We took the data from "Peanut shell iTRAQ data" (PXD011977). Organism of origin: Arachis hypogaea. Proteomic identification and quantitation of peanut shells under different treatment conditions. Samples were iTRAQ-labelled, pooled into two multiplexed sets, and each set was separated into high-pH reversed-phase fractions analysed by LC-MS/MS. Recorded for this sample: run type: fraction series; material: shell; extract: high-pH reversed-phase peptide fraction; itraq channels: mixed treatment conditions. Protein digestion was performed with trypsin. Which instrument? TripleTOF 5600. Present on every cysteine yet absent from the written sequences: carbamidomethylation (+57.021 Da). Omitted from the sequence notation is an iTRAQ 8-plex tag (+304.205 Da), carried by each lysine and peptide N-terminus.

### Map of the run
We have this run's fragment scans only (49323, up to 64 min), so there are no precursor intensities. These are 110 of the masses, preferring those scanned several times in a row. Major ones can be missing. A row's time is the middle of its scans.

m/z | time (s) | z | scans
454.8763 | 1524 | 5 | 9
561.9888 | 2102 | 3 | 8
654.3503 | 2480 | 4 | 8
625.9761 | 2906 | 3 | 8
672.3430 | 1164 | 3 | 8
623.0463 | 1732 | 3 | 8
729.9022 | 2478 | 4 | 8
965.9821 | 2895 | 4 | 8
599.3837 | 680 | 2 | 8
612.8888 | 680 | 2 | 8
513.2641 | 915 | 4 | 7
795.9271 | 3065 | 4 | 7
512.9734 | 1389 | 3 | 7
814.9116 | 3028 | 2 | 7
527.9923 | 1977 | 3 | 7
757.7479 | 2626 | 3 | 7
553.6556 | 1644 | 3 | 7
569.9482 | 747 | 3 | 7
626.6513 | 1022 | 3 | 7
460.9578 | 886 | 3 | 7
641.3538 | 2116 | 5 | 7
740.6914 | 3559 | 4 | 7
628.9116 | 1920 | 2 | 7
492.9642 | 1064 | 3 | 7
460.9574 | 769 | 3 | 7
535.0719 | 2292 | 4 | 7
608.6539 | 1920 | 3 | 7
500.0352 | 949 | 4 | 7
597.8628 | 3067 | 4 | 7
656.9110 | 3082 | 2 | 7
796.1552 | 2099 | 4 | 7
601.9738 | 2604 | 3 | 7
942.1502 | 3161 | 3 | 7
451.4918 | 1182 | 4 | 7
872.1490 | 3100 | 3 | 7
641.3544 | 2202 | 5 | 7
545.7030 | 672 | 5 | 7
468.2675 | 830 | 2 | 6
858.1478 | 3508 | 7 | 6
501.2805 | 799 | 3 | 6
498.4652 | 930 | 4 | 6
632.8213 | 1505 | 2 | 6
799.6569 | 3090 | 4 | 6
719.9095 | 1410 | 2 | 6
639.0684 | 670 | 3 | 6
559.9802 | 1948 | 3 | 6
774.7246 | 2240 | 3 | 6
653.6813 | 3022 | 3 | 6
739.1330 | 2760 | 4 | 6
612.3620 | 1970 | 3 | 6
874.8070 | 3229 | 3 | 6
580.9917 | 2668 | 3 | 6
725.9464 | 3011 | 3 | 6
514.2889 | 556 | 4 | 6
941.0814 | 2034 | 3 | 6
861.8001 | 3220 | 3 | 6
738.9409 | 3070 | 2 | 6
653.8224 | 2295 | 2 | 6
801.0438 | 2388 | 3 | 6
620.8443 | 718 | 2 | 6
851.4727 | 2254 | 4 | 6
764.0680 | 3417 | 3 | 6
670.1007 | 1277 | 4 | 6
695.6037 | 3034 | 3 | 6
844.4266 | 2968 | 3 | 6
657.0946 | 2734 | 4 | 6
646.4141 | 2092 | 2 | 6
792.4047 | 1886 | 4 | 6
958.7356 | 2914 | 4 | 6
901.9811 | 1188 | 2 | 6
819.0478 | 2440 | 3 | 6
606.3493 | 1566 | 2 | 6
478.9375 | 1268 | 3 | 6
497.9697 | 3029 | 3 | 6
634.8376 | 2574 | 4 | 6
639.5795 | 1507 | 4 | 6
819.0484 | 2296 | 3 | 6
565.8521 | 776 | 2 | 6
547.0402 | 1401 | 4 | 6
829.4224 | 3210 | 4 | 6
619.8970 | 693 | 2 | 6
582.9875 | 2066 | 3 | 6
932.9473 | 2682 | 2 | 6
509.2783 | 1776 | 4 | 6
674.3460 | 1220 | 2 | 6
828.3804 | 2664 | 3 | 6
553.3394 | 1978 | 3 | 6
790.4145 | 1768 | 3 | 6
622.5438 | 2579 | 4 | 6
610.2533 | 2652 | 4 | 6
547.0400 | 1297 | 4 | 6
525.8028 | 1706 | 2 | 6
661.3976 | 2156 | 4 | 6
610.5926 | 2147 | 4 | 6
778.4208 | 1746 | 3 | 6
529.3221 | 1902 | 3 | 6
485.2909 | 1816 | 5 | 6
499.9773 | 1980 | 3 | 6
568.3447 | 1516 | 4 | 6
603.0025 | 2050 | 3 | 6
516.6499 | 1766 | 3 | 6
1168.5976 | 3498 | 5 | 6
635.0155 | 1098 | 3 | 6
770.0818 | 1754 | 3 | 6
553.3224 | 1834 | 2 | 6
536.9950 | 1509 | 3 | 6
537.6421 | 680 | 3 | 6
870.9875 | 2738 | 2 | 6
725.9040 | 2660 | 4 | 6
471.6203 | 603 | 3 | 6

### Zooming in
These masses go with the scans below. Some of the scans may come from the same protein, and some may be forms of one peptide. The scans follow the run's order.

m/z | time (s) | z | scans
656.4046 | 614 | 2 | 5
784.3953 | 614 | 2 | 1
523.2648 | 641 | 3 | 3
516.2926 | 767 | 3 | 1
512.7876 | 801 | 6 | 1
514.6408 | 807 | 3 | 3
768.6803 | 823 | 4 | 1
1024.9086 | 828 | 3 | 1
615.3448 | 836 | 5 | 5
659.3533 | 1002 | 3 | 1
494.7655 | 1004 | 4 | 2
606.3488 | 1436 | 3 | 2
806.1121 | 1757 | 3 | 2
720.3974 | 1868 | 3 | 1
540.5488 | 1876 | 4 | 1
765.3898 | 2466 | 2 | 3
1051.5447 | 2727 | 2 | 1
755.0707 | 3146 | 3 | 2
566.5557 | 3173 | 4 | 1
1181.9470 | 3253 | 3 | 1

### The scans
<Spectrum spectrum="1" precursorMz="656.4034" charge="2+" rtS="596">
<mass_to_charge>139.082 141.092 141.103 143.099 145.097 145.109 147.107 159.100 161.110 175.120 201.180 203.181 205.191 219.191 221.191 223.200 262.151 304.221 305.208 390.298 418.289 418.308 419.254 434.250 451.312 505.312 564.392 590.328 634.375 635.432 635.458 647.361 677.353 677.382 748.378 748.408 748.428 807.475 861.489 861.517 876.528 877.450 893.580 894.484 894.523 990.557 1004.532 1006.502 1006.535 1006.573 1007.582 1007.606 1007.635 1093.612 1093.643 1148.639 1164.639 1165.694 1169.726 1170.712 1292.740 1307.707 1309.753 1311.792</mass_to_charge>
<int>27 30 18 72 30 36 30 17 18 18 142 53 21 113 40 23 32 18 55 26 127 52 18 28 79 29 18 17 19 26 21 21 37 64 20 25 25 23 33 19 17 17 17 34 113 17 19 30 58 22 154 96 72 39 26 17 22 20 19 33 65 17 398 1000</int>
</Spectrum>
Sequences that fit:
1. ISGDALK, probability 0.90
Source protein: phosphopyruvate hydratase (Ahy_B06g082926, A0A444YP26)
Peaks accounted for:
y1: 451.312
y2: 564.392
y3: 635.432
y5: 807.475
y6: 894.523
b1: 418.289
b4: 677.382
b5: 748.408
b6: 861.489
a1: 390.298
parent: 1311.792
intact tag: 305.208

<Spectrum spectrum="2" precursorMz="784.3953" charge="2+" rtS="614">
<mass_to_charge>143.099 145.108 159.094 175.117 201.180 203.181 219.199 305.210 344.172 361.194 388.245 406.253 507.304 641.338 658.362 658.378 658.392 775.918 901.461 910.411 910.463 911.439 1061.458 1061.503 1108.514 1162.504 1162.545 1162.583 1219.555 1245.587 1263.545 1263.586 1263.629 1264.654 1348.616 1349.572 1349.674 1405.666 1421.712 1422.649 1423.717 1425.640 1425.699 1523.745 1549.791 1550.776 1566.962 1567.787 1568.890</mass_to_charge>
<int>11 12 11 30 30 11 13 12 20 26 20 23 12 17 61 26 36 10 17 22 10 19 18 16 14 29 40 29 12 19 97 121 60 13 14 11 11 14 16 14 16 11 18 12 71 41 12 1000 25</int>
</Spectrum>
Sequences that fit:
1. TTCNEPTVWR, probability 0.90
Source protein: Uncharacterized protein (Ahy_B05g074348, A0A444YYM3)
Peaks accounted for:
y1: 175.117
y2: 361.194
y5: 658.362
y7: 901.461
y8: 1061.503
y9: 1162.545
b1: 406.253
b2: 507.304
b5: 910.411
b7: 1108.514
y2-NH3: 344.172
y5-NH3: 641.338
imm W: 159.094
intact tag: 305.210

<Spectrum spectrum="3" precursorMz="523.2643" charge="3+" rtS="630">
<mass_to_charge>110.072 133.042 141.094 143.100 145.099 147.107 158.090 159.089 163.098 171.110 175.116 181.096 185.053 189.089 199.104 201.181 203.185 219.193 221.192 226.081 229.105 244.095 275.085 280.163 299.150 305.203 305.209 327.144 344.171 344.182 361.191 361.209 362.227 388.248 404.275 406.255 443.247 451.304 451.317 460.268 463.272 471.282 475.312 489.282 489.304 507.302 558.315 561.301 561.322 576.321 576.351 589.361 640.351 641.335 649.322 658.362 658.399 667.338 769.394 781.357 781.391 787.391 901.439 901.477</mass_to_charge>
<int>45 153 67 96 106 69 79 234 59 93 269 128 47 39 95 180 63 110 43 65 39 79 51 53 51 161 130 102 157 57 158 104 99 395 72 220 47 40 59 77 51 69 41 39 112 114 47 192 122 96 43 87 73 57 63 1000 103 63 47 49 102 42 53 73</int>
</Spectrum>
Same neutral mass as scan 2, at another charge and at about the same time. Shared peaks include scan 2's b1, b2, y1, y2 and y5.
Sequences that fit:
1. TTCNEPTVWR, probability 0.99
Source protein: Uncharacterized protein (Ahy_B05g074348, A0A444YYM3)
Peaks accounted for:
y1: 175.116
y2: 361.191
y3: 460.268
y4: 561.322
y5: 658.362
y6: 787.391
y7: 901.439
b1: 406.255
b2: 507.302
b3: 667.338
b4: 781.391
y1-NH3: 158.090
y2-NH3: 344.171
y3-NH3: 443.247
y5-H2O: 640.351
y5-NH3: 641.335
y6-H2O: 769.394
b2-H2O: 489.304
b3-H2O: 649.322
PT-CO internal: 171.110
PT-H2O internal: 181.096
PT internal: 199.104
imm C(cam): 133.042
imm W: 159.089
intact tag: 305.209

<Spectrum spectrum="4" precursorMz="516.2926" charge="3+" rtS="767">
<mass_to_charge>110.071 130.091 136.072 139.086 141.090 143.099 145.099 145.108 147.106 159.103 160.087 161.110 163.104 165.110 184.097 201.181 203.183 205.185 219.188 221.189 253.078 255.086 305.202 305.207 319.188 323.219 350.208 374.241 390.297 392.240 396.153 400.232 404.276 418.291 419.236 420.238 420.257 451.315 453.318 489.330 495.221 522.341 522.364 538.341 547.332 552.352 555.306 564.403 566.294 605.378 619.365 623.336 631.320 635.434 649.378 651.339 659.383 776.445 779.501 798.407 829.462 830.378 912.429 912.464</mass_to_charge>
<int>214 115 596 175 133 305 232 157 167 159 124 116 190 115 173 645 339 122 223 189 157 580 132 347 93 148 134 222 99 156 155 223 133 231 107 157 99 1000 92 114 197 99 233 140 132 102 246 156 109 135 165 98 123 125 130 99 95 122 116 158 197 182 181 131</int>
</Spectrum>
Sequences that fit:
1. DSGSFNIAK, probability 0.60
2. other, probability 0.40
Source protein: RCC1-like domain-containing protein (Ahy_B10g104818, A0A444X6I7), if the peptide is right
Peaks accounted for:
y1: 451.315
y3: 635.434
b1: 420.238
b6: 912.429
y8-H2O++: 555.306
a1: 392.240

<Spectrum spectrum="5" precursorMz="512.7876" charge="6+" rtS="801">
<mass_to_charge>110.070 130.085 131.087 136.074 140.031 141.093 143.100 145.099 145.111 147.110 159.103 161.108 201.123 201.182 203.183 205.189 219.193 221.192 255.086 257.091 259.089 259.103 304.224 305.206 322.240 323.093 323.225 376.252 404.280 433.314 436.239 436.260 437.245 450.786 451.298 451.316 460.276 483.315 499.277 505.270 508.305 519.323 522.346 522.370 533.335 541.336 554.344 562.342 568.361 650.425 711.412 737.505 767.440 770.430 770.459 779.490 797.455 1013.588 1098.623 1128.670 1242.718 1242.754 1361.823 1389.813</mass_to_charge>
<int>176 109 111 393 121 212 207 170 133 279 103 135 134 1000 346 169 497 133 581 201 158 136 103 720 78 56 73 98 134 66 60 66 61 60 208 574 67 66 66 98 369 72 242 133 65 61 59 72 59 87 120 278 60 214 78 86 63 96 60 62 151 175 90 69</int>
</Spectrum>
Sequences that fit:
1. KYDLNFKEENNNGAAK, probability 0.99
Source protein: phosphopyruvate hydratase (Ahy_B06g082926, A0A444YP26)
Peaks accounted for:
y1: 451.316
y2: 522.346
y4: 650.425
b1: 737.505
b2++: 450.786
b3++: 508.305
b4: 1128.670
b5: 1242.718
b6: 1389.813
imm Y: 136.074

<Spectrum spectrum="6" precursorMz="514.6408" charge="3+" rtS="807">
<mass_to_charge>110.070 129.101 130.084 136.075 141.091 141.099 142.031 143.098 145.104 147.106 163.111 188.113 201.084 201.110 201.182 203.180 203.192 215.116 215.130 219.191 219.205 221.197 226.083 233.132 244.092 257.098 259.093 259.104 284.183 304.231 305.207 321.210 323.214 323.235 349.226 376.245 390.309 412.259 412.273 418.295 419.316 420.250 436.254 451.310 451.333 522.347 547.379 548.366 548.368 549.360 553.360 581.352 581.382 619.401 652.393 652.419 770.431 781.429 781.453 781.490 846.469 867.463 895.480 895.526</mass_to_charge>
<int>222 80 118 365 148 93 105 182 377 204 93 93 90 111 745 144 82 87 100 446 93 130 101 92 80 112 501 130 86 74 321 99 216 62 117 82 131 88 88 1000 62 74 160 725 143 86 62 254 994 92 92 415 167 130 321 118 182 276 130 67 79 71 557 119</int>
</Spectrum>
Sequences that fit:
1. IYAENVPK, probability 0.99
Source protein: Methylcrotonoyl-CoA carboxylase subunit alpha (Ahy_A02g008765, A0A445EFE9)
Peaks accounted for:
y1: 451.310
y2: 548.368
b1: 418.295
b2: 581.352
b3: 652.393
b4: 781.429
b5: 895.480
a1: 390.309
a2: 553.360
imm Y: 136.075

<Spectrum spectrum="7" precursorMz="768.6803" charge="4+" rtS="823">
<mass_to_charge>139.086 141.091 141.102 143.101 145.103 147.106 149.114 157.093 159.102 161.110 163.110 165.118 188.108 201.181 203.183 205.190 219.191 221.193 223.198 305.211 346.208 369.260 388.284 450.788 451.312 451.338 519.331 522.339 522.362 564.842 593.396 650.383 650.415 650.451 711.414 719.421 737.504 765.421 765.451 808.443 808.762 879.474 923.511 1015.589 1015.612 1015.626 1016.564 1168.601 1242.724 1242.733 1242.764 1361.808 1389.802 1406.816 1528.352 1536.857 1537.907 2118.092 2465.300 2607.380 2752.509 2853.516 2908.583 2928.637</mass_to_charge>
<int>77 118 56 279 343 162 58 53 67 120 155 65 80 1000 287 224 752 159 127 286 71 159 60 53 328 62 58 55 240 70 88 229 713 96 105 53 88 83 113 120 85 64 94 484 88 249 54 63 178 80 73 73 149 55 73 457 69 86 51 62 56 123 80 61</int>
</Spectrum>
Same neutral mass as scan 5, at another charge and at about the same time. The peaks in common include scan 5's b1, b2++, b5, b6, y1 and y4.
Sequences that fit:
1. KYDLNFKEENNNGAAK, probability 0.99
Source protein: phosphopyruvate hydratase (Ahy_B06g082926, A0A444YP26)
Peaks accounted for:
y1: 451.312
y2: 522.362
y3: 593.396
y4: 650.415
b1: 737.504
b1++: 369.260
b2++: 450.788
b3: 1015.612
b4++: 564.842
b5: 1242.733
b6: 1389.802
a6: 1361.808
intact tag: 305.211

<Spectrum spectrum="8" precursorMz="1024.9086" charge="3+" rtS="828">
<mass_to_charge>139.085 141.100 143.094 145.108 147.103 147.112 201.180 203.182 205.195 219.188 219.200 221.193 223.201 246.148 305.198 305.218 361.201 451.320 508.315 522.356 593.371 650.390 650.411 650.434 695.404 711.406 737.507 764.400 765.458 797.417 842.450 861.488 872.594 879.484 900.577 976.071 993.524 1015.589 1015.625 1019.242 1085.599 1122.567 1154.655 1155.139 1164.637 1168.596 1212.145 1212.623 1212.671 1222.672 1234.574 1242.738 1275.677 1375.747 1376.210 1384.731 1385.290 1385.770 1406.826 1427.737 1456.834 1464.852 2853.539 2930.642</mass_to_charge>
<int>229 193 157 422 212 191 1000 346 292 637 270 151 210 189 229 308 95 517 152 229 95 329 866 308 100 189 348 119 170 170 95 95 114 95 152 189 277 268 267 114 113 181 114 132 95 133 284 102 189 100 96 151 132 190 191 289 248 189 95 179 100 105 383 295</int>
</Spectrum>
Relative to scan 7, this peptide measures about 1.01 Da heavier. Shared peaks include that scan's b1, b3, b5, y1, y2 and y4.
Sequences that fit:
1. KYDLNFKEENNN(deam)GAAK, probability 0.98
Source protein: phosphopyruvate hydratase (Ahy_B06g082926, A0A444YP26)
Peaks accounted for:
y1: 451.320
y2: 522.356
y4: 650.411
y6: 879.484
y7: 993.524
y8: 1122.567
y10++: 842.450
y15++: 1168.596
b1: 737.507
b2: 900.577
b3: 1015.589
b3++: 508.315
b5: 1242.738
b6++: 695.404
b8++: 976.071
b11++: 1154.655
b12++: 1212.145
y9-NH3: 1234.574
a2: 872.594
parent-NH3+++: 1019.242

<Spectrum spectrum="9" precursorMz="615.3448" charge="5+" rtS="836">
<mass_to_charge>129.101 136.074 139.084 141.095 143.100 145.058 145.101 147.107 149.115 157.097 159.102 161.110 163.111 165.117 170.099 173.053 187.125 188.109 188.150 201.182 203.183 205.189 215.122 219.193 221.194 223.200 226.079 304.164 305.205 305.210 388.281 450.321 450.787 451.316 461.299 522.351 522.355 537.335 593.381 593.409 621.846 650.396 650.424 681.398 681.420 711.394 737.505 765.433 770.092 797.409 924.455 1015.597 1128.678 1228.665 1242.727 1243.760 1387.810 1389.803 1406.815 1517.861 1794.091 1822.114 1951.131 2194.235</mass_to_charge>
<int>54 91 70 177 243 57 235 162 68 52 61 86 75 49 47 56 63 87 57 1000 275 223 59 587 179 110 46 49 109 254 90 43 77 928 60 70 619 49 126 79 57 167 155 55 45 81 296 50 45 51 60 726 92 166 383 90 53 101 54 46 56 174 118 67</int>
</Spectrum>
Same neutral mass as scan 8, at another charge and at about the same time. The peaks in common include that scan's b1, b3, b5, y1, y2 and y4.
Sequences that fit:
1. KYDLNFKEENNN(deam)GAAK, probability 0.85
2. other, probability 0.15
Source protein: phosphopyruvate hydratase (Ahy_B06g082926, A0A444YP26)
Peaks accounted for:
y1: 451.316
y2: 522.355
y3: 593.381
y4: 650.424
y5: 765.433
b1: 737.505
b2++: 450.787
b3: 1015.597
b4: 1128.678
b5: 1242.727
b6: 1389.803
b7: 1822.114
b8: 1951.131
b10: 2194.235
b11+++: 770.092
a7: 1794.091
imm Y: 136.074
intact tag: 305.210

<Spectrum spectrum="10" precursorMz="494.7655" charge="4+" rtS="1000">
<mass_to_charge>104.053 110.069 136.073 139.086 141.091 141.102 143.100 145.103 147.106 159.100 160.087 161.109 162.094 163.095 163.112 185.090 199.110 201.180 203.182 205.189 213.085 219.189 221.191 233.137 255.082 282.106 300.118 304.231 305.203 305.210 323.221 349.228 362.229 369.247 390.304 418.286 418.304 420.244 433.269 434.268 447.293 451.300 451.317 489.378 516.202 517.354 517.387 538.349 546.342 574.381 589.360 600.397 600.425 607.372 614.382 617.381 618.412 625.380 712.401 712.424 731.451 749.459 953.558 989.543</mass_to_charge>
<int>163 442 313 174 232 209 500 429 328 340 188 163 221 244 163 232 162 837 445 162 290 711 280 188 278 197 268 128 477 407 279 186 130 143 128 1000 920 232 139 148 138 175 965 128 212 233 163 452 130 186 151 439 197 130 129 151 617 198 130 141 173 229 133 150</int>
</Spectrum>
Sequences that fit:
1. LVTMPDSTDSSSK, probability 0.99
Source protein: CTLH domain-containing protein (Ahy_B06g080976, A0A444YJL3)
Peaks accounted for:
y1: 451.317
y2: 538.349
y3: 625.380
y4: 712.424
b1: 418.304
b3: 618.412
b4: 749.459
y3-H2O: 607.372
b3-H2O: 600.397
b4-H2O: 731.451
a1: 390.304
a2: 489.378
PDS-H2O internal: 282.106
PDS internal: 300.118
imm M: 104.053
intact tag: 305.210

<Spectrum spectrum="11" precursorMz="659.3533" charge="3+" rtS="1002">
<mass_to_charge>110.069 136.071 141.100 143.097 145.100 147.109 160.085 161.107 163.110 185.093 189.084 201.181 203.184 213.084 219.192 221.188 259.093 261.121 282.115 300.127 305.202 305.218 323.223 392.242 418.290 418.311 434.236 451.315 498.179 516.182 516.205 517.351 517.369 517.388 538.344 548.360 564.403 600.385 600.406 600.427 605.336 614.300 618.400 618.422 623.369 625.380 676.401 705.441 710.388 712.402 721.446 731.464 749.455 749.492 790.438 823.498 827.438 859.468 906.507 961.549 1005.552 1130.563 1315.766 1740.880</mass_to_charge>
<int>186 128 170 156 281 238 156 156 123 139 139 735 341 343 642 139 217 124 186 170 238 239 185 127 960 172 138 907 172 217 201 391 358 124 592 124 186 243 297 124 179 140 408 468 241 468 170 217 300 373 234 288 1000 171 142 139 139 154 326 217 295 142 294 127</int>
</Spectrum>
The same neutral mass as scan 10, in a different charge state and at about the same time. Recurring here: scan 10's b3, b4, y1, y2 and y3.
Sequences that fit:
1. LVTMPDSTDSSSK, probability 0.99
Source protein: CTLH domain-containing protein (Ahy_B06g080976, A0A444YJL3)
Peaks accounted for:
y1: 451.315
y2: 538.344
y3: 625.380
y4: 712.402
y5: 827.438
y8: 1130.563
y9++: 614.300
b1: 418.290
b2: 517.369
b3: 618.422
b4: 749.455
b6: 961.549
b3-H2O: 600.406

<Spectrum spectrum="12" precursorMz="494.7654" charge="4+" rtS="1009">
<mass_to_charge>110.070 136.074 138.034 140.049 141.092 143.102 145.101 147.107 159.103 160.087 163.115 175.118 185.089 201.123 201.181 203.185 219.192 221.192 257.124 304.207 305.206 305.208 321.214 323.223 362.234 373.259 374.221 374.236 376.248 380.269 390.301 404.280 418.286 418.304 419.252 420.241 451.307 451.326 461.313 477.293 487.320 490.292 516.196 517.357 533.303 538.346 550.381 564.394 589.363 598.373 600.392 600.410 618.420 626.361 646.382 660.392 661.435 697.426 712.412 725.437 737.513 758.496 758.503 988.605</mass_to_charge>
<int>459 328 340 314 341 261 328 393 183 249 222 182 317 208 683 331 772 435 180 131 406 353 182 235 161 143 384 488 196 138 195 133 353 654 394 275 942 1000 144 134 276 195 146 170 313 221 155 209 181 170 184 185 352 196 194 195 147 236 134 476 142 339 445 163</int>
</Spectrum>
Same precursor as scan 10 and at about the same time. Shared peaks include that scan's b1, b3, y1, y2 and y4.
Sequences that fit:
1. LVTMPDSTDSSSK, probability 0.99
Source protein: CTLH domain-containing protein (Ahy_B06g080976, A0A444YJL3)
Peaks accounted for:
y1: 451.326
y2: 538.346
y4: 712.412
b1: 418.304
b2: 517.357
b3: 618.420
b3-H2O: 600.410
a1: 390.301

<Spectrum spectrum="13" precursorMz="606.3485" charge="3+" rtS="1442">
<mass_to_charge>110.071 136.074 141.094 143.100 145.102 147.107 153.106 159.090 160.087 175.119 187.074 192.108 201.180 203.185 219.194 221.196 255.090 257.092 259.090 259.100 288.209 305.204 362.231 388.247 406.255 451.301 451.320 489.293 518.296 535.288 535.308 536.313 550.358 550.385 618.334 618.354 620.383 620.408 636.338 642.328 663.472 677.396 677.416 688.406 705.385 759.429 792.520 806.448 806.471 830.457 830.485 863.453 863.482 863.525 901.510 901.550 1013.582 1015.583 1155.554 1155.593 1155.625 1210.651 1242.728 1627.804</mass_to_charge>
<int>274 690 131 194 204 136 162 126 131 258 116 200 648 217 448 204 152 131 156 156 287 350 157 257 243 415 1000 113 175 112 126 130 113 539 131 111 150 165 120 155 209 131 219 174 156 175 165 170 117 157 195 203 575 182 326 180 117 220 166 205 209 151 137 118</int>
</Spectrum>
Sequences that fit: not identified

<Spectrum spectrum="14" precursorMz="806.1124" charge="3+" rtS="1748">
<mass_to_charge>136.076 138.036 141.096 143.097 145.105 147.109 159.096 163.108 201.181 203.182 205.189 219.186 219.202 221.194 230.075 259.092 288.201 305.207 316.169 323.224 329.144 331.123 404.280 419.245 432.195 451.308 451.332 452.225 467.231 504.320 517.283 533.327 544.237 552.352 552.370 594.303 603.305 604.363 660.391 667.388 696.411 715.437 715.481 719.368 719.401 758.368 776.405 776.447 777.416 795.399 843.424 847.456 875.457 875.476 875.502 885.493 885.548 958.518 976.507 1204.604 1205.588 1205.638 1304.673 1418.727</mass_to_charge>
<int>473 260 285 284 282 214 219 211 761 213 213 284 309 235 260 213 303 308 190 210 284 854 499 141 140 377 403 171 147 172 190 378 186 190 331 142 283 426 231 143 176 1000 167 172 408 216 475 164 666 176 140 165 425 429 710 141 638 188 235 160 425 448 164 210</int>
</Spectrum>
Sequences that fit:
1. VEADGVTNDVNIAVYTK, probability 0.99
Source protein: Methylcrotonoyl-CoA carboxylase subunit alpha (Ahy_A02g008765, A0A445EFE9)
Peaks accounted for:
y2: 552.370
y3: 715.437
y5: 885.548
b1: 404.280
b2: 533.327
b3: 604.363
b4: 719.401
b5: 776.405
b6: 875.476
b7: 976.507
b9: 1205.588
b10: 1304.673
b11: 1418.727
b7-H2O: 958.518
imm Y: 136.076

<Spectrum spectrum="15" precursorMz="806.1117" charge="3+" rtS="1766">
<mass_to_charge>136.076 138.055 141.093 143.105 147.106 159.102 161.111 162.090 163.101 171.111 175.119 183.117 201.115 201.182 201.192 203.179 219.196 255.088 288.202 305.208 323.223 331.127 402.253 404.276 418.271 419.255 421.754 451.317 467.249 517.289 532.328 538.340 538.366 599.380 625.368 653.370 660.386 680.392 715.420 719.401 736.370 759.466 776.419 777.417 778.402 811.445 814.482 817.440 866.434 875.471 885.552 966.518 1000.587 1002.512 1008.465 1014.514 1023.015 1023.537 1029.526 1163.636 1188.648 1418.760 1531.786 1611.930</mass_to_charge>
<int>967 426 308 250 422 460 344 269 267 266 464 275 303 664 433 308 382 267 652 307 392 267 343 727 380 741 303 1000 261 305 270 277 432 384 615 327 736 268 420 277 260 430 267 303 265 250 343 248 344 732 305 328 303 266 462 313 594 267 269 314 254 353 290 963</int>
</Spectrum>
The same precursor as scan 14 and at about the same time. Recurring here: that scan's b1, b4, b5, b6 and y3.
Sequences that fit:
1. VEADGVTNDVNIAVYTK, probability 0.99
Source protein: Methylcrotonoyl-CoA carboxylase subunit alpha (Ahy_A02g008765, A0A445EFE9)
Peaks accounted for:
y1: 451.317
y3: 715.420
y4: 814.482
b1: 404.276
b4: 719.401
b5: 776.419
b6: 875.471
b12: 1531.786
imm Y: 136.076
intact tag: 305.208

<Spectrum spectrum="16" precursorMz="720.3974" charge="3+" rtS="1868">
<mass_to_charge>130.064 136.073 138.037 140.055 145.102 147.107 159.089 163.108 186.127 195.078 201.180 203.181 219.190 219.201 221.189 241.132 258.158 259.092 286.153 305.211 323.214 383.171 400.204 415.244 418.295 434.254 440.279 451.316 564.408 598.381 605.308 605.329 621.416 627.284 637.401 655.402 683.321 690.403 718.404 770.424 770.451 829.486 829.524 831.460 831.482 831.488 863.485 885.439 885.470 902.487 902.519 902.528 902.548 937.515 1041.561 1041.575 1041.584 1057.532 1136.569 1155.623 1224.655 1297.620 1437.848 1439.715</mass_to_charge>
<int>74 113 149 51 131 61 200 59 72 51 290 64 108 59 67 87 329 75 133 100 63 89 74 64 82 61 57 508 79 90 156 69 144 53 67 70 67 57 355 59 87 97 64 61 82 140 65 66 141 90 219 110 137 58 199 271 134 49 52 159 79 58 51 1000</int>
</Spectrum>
Sequences that fit:
1. EGNLLAVTTADN(deam)GFK, probability 0.98
Source protein: CTLH domain-containing protein (Ahy_B06g080976, A0A444YJL3)
Peaks accounted for:
y1: 451.316
y2: 598.381
y3: 655.402
y4: 770.424
y5: 885.470
y7: 1057.532
y14++: 863.485
b1: 434.254
b3: 605.329
b4: 718.404
b5: 831.488
b6: 902.528
y3-H2O: 637.401
intact tag: 305.211

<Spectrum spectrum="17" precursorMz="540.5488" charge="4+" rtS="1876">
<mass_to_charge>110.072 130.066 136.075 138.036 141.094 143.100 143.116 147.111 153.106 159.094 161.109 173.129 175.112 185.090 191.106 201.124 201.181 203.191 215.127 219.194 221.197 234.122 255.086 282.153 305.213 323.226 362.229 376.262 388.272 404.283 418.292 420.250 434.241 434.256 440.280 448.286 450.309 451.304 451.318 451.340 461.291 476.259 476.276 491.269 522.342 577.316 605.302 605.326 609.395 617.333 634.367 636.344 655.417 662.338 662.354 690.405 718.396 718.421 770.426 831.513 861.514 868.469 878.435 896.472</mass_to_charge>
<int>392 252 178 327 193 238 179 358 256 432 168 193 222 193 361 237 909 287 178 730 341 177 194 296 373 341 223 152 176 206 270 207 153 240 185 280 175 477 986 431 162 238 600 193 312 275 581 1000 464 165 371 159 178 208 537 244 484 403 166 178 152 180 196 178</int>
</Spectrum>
Sequences that fit:
1. EGNLLAVTTADN(deam)GFK, probability 0.35
2. other, probability 0.65
Source protein: CTLH domain-containing protein (Ahy_B06g080976, A0A444YJL3), if the peptide is right
Peaks accounted for:
y1: 451.318
y3: 655.417
y4: 770.426
b1: 434.256
b2: 491.269
b3: 605.326
b4: 718.396
a3: 577.316
a4: 690.405
intact tag: 305.213

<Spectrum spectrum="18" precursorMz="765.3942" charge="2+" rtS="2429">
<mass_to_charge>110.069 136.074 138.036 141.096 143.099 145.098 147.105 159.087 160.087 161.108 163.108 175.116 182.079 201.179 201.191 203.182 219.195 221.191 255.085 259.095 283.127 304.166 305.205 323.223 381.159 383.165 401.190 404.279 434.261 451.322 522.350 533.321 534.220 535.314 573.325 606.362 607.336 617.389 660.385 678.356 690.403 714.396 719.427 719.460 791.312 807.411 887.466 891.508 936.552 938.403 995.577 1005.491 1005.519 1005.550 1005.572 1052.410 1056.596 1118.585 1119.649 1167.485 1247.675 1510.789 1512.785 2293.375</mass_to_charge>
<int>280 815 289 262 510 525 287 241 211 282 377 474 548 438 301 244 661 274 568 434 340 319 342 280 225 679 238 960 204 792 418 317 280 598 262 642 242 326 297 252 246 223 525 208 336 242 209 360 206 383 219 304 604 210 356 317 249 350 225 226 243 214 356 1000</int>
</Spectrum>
Sequences that fit:
1. VMAIGDNIETY, probability 0.99
Source protein: Uncharacterized protein (Ahy_B05g074348, A0A444YYM3)
Peaks accounted for:
y1: 182.079
y2: 283.127
b1: 404.279
b2: 535.314
b3: 606.362
b4: 719.427
b6: 891.508
b7: 1005.519
b9: 1247.675
imm Y: 136.074

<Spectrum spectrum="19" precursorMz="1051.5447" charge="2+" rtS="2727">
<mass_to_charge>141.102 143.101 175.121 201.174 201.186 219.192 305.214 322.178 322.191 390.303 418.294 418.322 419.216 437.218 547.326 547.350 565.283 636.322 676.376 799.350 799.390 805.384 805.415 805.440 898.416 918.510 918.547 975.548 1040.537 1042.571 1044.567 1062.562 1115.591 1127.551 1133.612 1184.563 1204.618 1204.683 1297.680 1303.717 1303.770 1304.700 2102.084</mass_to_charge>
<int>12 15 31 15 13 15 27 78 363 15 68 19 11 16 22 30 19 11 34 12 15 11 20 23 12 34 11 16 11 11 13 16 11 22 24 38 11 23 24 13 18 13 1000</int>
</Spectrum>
Sequences that fit:
1. IEEELGSAAVYAGAN(deam)FR, probability 0.99
Source protein: phosphopyruvate hydratase (Ahy_B06g082926, A0A444YP26)
Peaks accounted for:
y1: 175.121
y2: 322.191
y3: 437.218
y5: 565.283
y6: 636.322
y7: 799.390
y10: 1040.537
y11: 1127.551
y12: 1184.563
y13: 1297.680
b1: 418.294
b2: 547.350
b3: 676.376
b4: 805.415
b5: 918.510
b6: 975.548
b7: 1062.562
b8: 1133.612
b9: 1204.618
b10: 1303.717
b7-H2O: 1044.567
b8-H2O: 1115.591
a1: 390.303
parent: 2102.084
intact tag: 305.214

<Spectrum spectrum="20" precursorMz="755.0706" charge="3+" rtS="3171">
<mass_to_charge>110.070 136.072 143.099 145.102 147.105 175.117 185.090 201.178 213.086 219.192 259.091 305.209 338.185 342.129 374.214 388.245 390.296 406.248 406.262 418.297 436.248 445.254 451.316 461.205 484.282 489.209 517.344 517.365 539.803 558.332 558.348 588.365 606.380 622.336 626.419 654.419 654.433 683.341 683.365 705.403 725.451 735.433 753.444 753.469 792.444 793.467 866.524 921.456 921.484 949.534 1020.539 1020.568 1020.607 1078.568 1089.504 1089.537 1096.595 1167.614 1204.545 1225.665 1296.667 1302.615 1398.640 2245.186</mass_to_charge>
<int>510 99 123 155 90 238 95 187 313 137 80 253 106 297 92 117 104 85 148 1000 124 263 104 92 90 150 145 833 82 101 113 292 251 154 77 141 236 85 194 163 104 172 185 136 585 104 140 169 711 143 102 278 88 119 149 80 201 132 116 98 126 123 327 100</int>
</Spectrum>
Sequences that fit:
1. IVHTPDEFVESFLAAQR, probability 0.99
Source protein: Methylcrotonoyl-CoA carboxylase subunit alpha (Ahy_A02g008765, A0A445EFE9)
Peaks accounted for:
y1: 175.117
y3: 374.214
y4: 445.254
y5: 558.332
y6: 705.403
y7: 792.444
y8: 921.484
y9: 1020.539
y10: 1167.614
y11: 1296.667
b1: 418.297
b2: 517.365
b3: 654.419
b6++: 484.282
b7: 1096.595
b8++: 622.336
b6-H2O: 949.534
b7-H2O: 1078.568
b7-H2O++: 539.803
b8-H2O: 1225.665
a1: 390.296
a3: 626.419
PD-CO internal: 185.090
PD internal: 213.086
PDE internal: 342.129
imm H: 110.070
Apparently also in the isolation window: TISFIPPDGSFDLMTYR, charge 3, m/z 755.40; its peaks: y2 338.185, b3 606.380, b4 753.444, b5 866.524, y9 1089.504, y12 1398.640

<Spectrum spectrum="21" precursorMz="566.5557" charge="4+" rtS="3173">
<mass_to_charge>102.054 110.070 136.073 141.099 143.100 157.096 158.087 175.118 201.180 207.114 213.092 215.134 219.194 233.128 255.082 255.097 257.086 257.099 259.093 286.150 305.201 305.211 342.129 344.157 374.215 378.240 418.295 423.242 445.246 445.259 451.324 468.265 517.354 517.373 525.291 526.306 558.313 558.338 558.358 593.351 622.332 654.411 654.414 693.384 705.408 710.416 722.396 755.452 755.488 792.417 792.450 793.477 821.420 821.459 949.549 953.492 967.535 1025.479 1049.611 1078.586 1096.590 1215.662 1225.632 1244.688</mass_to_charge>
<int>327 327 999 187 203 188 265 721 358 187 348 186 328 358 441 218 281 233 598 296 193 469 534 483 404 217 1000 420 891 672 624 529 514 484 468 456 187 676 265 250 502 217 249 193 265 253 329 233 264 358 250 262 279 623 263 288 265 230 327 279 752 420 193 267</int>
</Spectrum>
Same neutral mass as scan 20, in a different charge state and at about the same time. Shared peaks include scan 20's b7, b8++, y1, y3, y4, y5, y6 and y7.
Sequences that fit:
1. IVHTPDEFVESFLAAQR, probability 0.99
Source protein: Methylcrotonoyl-CoA carboxylase subunit alpha (Ahy_A02g008765, A0A445EFE9)
Peaks accounted for:
y1: 175.118
y3: 374.215
y4: 445.246
y5: 558.338
y6: 705.408
y7: 792.450
b1: 418.295
b2: 517.373
b3: 654.414
b4++: 378.240
b6: 967.535
b7: 1096.590
b8++: 622.332
y2-NH3: 286.150
b6-H2O: 949.549
b7-H2O: 1078.586
b8-H2O: 1225.632
PDE internal: 342.129
imm E: 102.054
imm H: 110.070
intact tag: 305.211

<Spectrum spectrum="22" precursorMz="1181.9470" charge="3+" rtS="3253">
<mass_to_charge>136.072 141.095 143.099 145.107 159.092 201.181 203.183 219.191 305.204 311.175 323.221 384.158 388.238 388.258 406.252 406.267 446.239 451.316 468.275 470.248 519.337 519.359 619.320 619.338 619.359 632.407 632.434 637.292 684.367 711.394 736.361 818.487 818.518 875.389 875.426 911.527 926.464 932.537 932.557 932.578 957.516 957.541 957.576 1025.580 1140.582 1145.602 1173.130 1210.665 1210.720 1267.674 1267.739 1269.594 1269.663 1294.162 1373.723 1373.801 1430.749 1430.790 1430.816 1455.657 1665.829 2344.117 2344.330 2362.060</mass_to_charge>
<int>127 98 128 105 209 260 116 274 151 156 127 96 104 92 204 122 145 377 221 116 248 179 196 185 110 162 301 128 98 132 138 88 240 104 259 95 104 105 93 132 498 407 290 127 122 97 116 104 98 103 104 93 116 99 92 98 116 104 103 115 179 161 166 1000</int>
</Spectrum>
Sequences that fit:
1. QGEPLQPGVGYYVWPLWEDNGGLTLGHTR, probability 0.90
Source protein: Uncharacterized protein (Ahy_B05g074348, A0A444YYM3)
Peaks accounted for:
y4: 470.248
y6: 684.367
y11: 1140.582
y12: 1269.594
y15: 1665.829
y16++: 926.464
y23++: 1294.162
b3: 619.338
b6: 957.541
b9: 1210.665
b10: 1267.674
b11: 1430.749
imm W: 159.092

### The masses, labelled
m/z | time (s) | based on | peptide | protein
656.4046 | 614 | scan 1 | ISGDALK | phosphopyruvate hydratase (A0A444YP26)
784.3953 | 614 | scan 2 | TTCNEPTVWR | Uncharacterized protein (A0A444YYM3)
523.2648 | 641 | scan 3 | TTCNEPTVWR | Uncharacterized protein (A0A444YYM3)
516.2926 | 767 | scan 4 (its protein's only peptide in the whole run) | DSGSFNIAK (uncertain) | RCC1-like domain-containing protein (A0A444X6I7), if the peptide is right (rests on one peptide)
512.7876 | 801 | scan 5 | KYDLNFKEENNNGAAK | phosphopyruvate hydratase (A0A444YP26)
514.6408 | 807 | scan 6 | IYAENVPK | Methylcrotonoyl-CoA carboxylase subunit alpha (A0A445EFE9)
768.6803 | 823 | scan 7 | KYDLNFKEENNNGAAK | phosphopyruvate hydratase (A0A444YP26)
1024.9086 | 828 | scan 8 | KYDLNFKEENNN(deam)GAAK | phosphopyruvate hydratase (A0A444YP26)
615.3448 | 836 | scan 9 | KYDLNFKEENNN(deam)GAAK | phosphopyruvate hydratase (A0A444YP26)
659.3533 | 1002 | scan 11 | LVTMPDSTDSSSK | CTLH domain-containing protein (A0A444YJL3)
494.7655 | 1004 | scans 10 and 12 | LVTMPDSTDSSSK | CTLH domain-containing protein (A0A444YJL3)
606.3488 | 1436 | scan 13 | unknown | -
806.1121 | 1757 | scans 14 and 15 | VEADGVTNDVNIAVYTK | Methylcrotonoyl-CoA carboxylase subunit alpha (A0A445EFE9)
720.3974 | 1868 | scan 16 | EGNLLAVTTADN(deam)GFK | CTLH domain-containing protein (A0A444YJL3)
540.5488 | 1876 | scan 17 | EGNLLAVTTADN(deam)GFK (only a guess) | CTLH domain-containing protein (A0A444YJL3), if the peptide is right
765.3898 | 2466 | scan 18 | VMAIGDNIETY | Uncharacterized protein (A0A444YYM3)
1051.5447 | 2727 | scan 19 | IEEELGSAAVYAGAN(deam)FR | phosphopyruvate hydratase (A0A444YP26)
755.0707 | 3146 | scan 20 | IVHTPDEFVESFLAAQR | Methylcrotonoyl-CoA carboxylase subunit alpha (A0A445EFE9)
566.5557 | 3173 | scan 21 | IVHTPDEFVESFLAAQR | Methylcrotonoyl-CoA carboxylase subunit alpha (A0A445EFE9)
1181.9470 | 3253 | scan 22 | QGEPLQPGVGYYVWPLWEDNGGLTLGHTR | Uncharacterized protein (A0A444YYM3)

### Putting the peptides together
- Scans 1, 5, 7, 8, 9 and 19: 3 peptides of phosphopyruvate hydratase (Ahy_B06g082926, A0A444YP26). These scans cover residues 262-284 and 422-438 of its 444 residues.
- Scans 2, 3, 18 and 22: 3 peptides of Uncharacterized protein (Ahy_B05g074348, A0A444YYM3). These scans cover residues 34-62, 105-114 and 179-189 of its 210 residues.
- Scans 6, 14, 15, 20 and 21: 3 peptides of Methylcrotonoyl-CoA carboxylase subunit alpha (Ahy_A02g008765, A0A445EFE9). These scans cover residues 220-236, 390-397 and 615-631 of its 746 residues.
- Scans 10, 11, 12 and 16: 2 peptides of CTLH domain-containing protein (Ahy_B06g080976, A0A444YJL3). These scans cover residues 642-656 and 755-767 of its 1130 residues. Scan 17 may belong here too.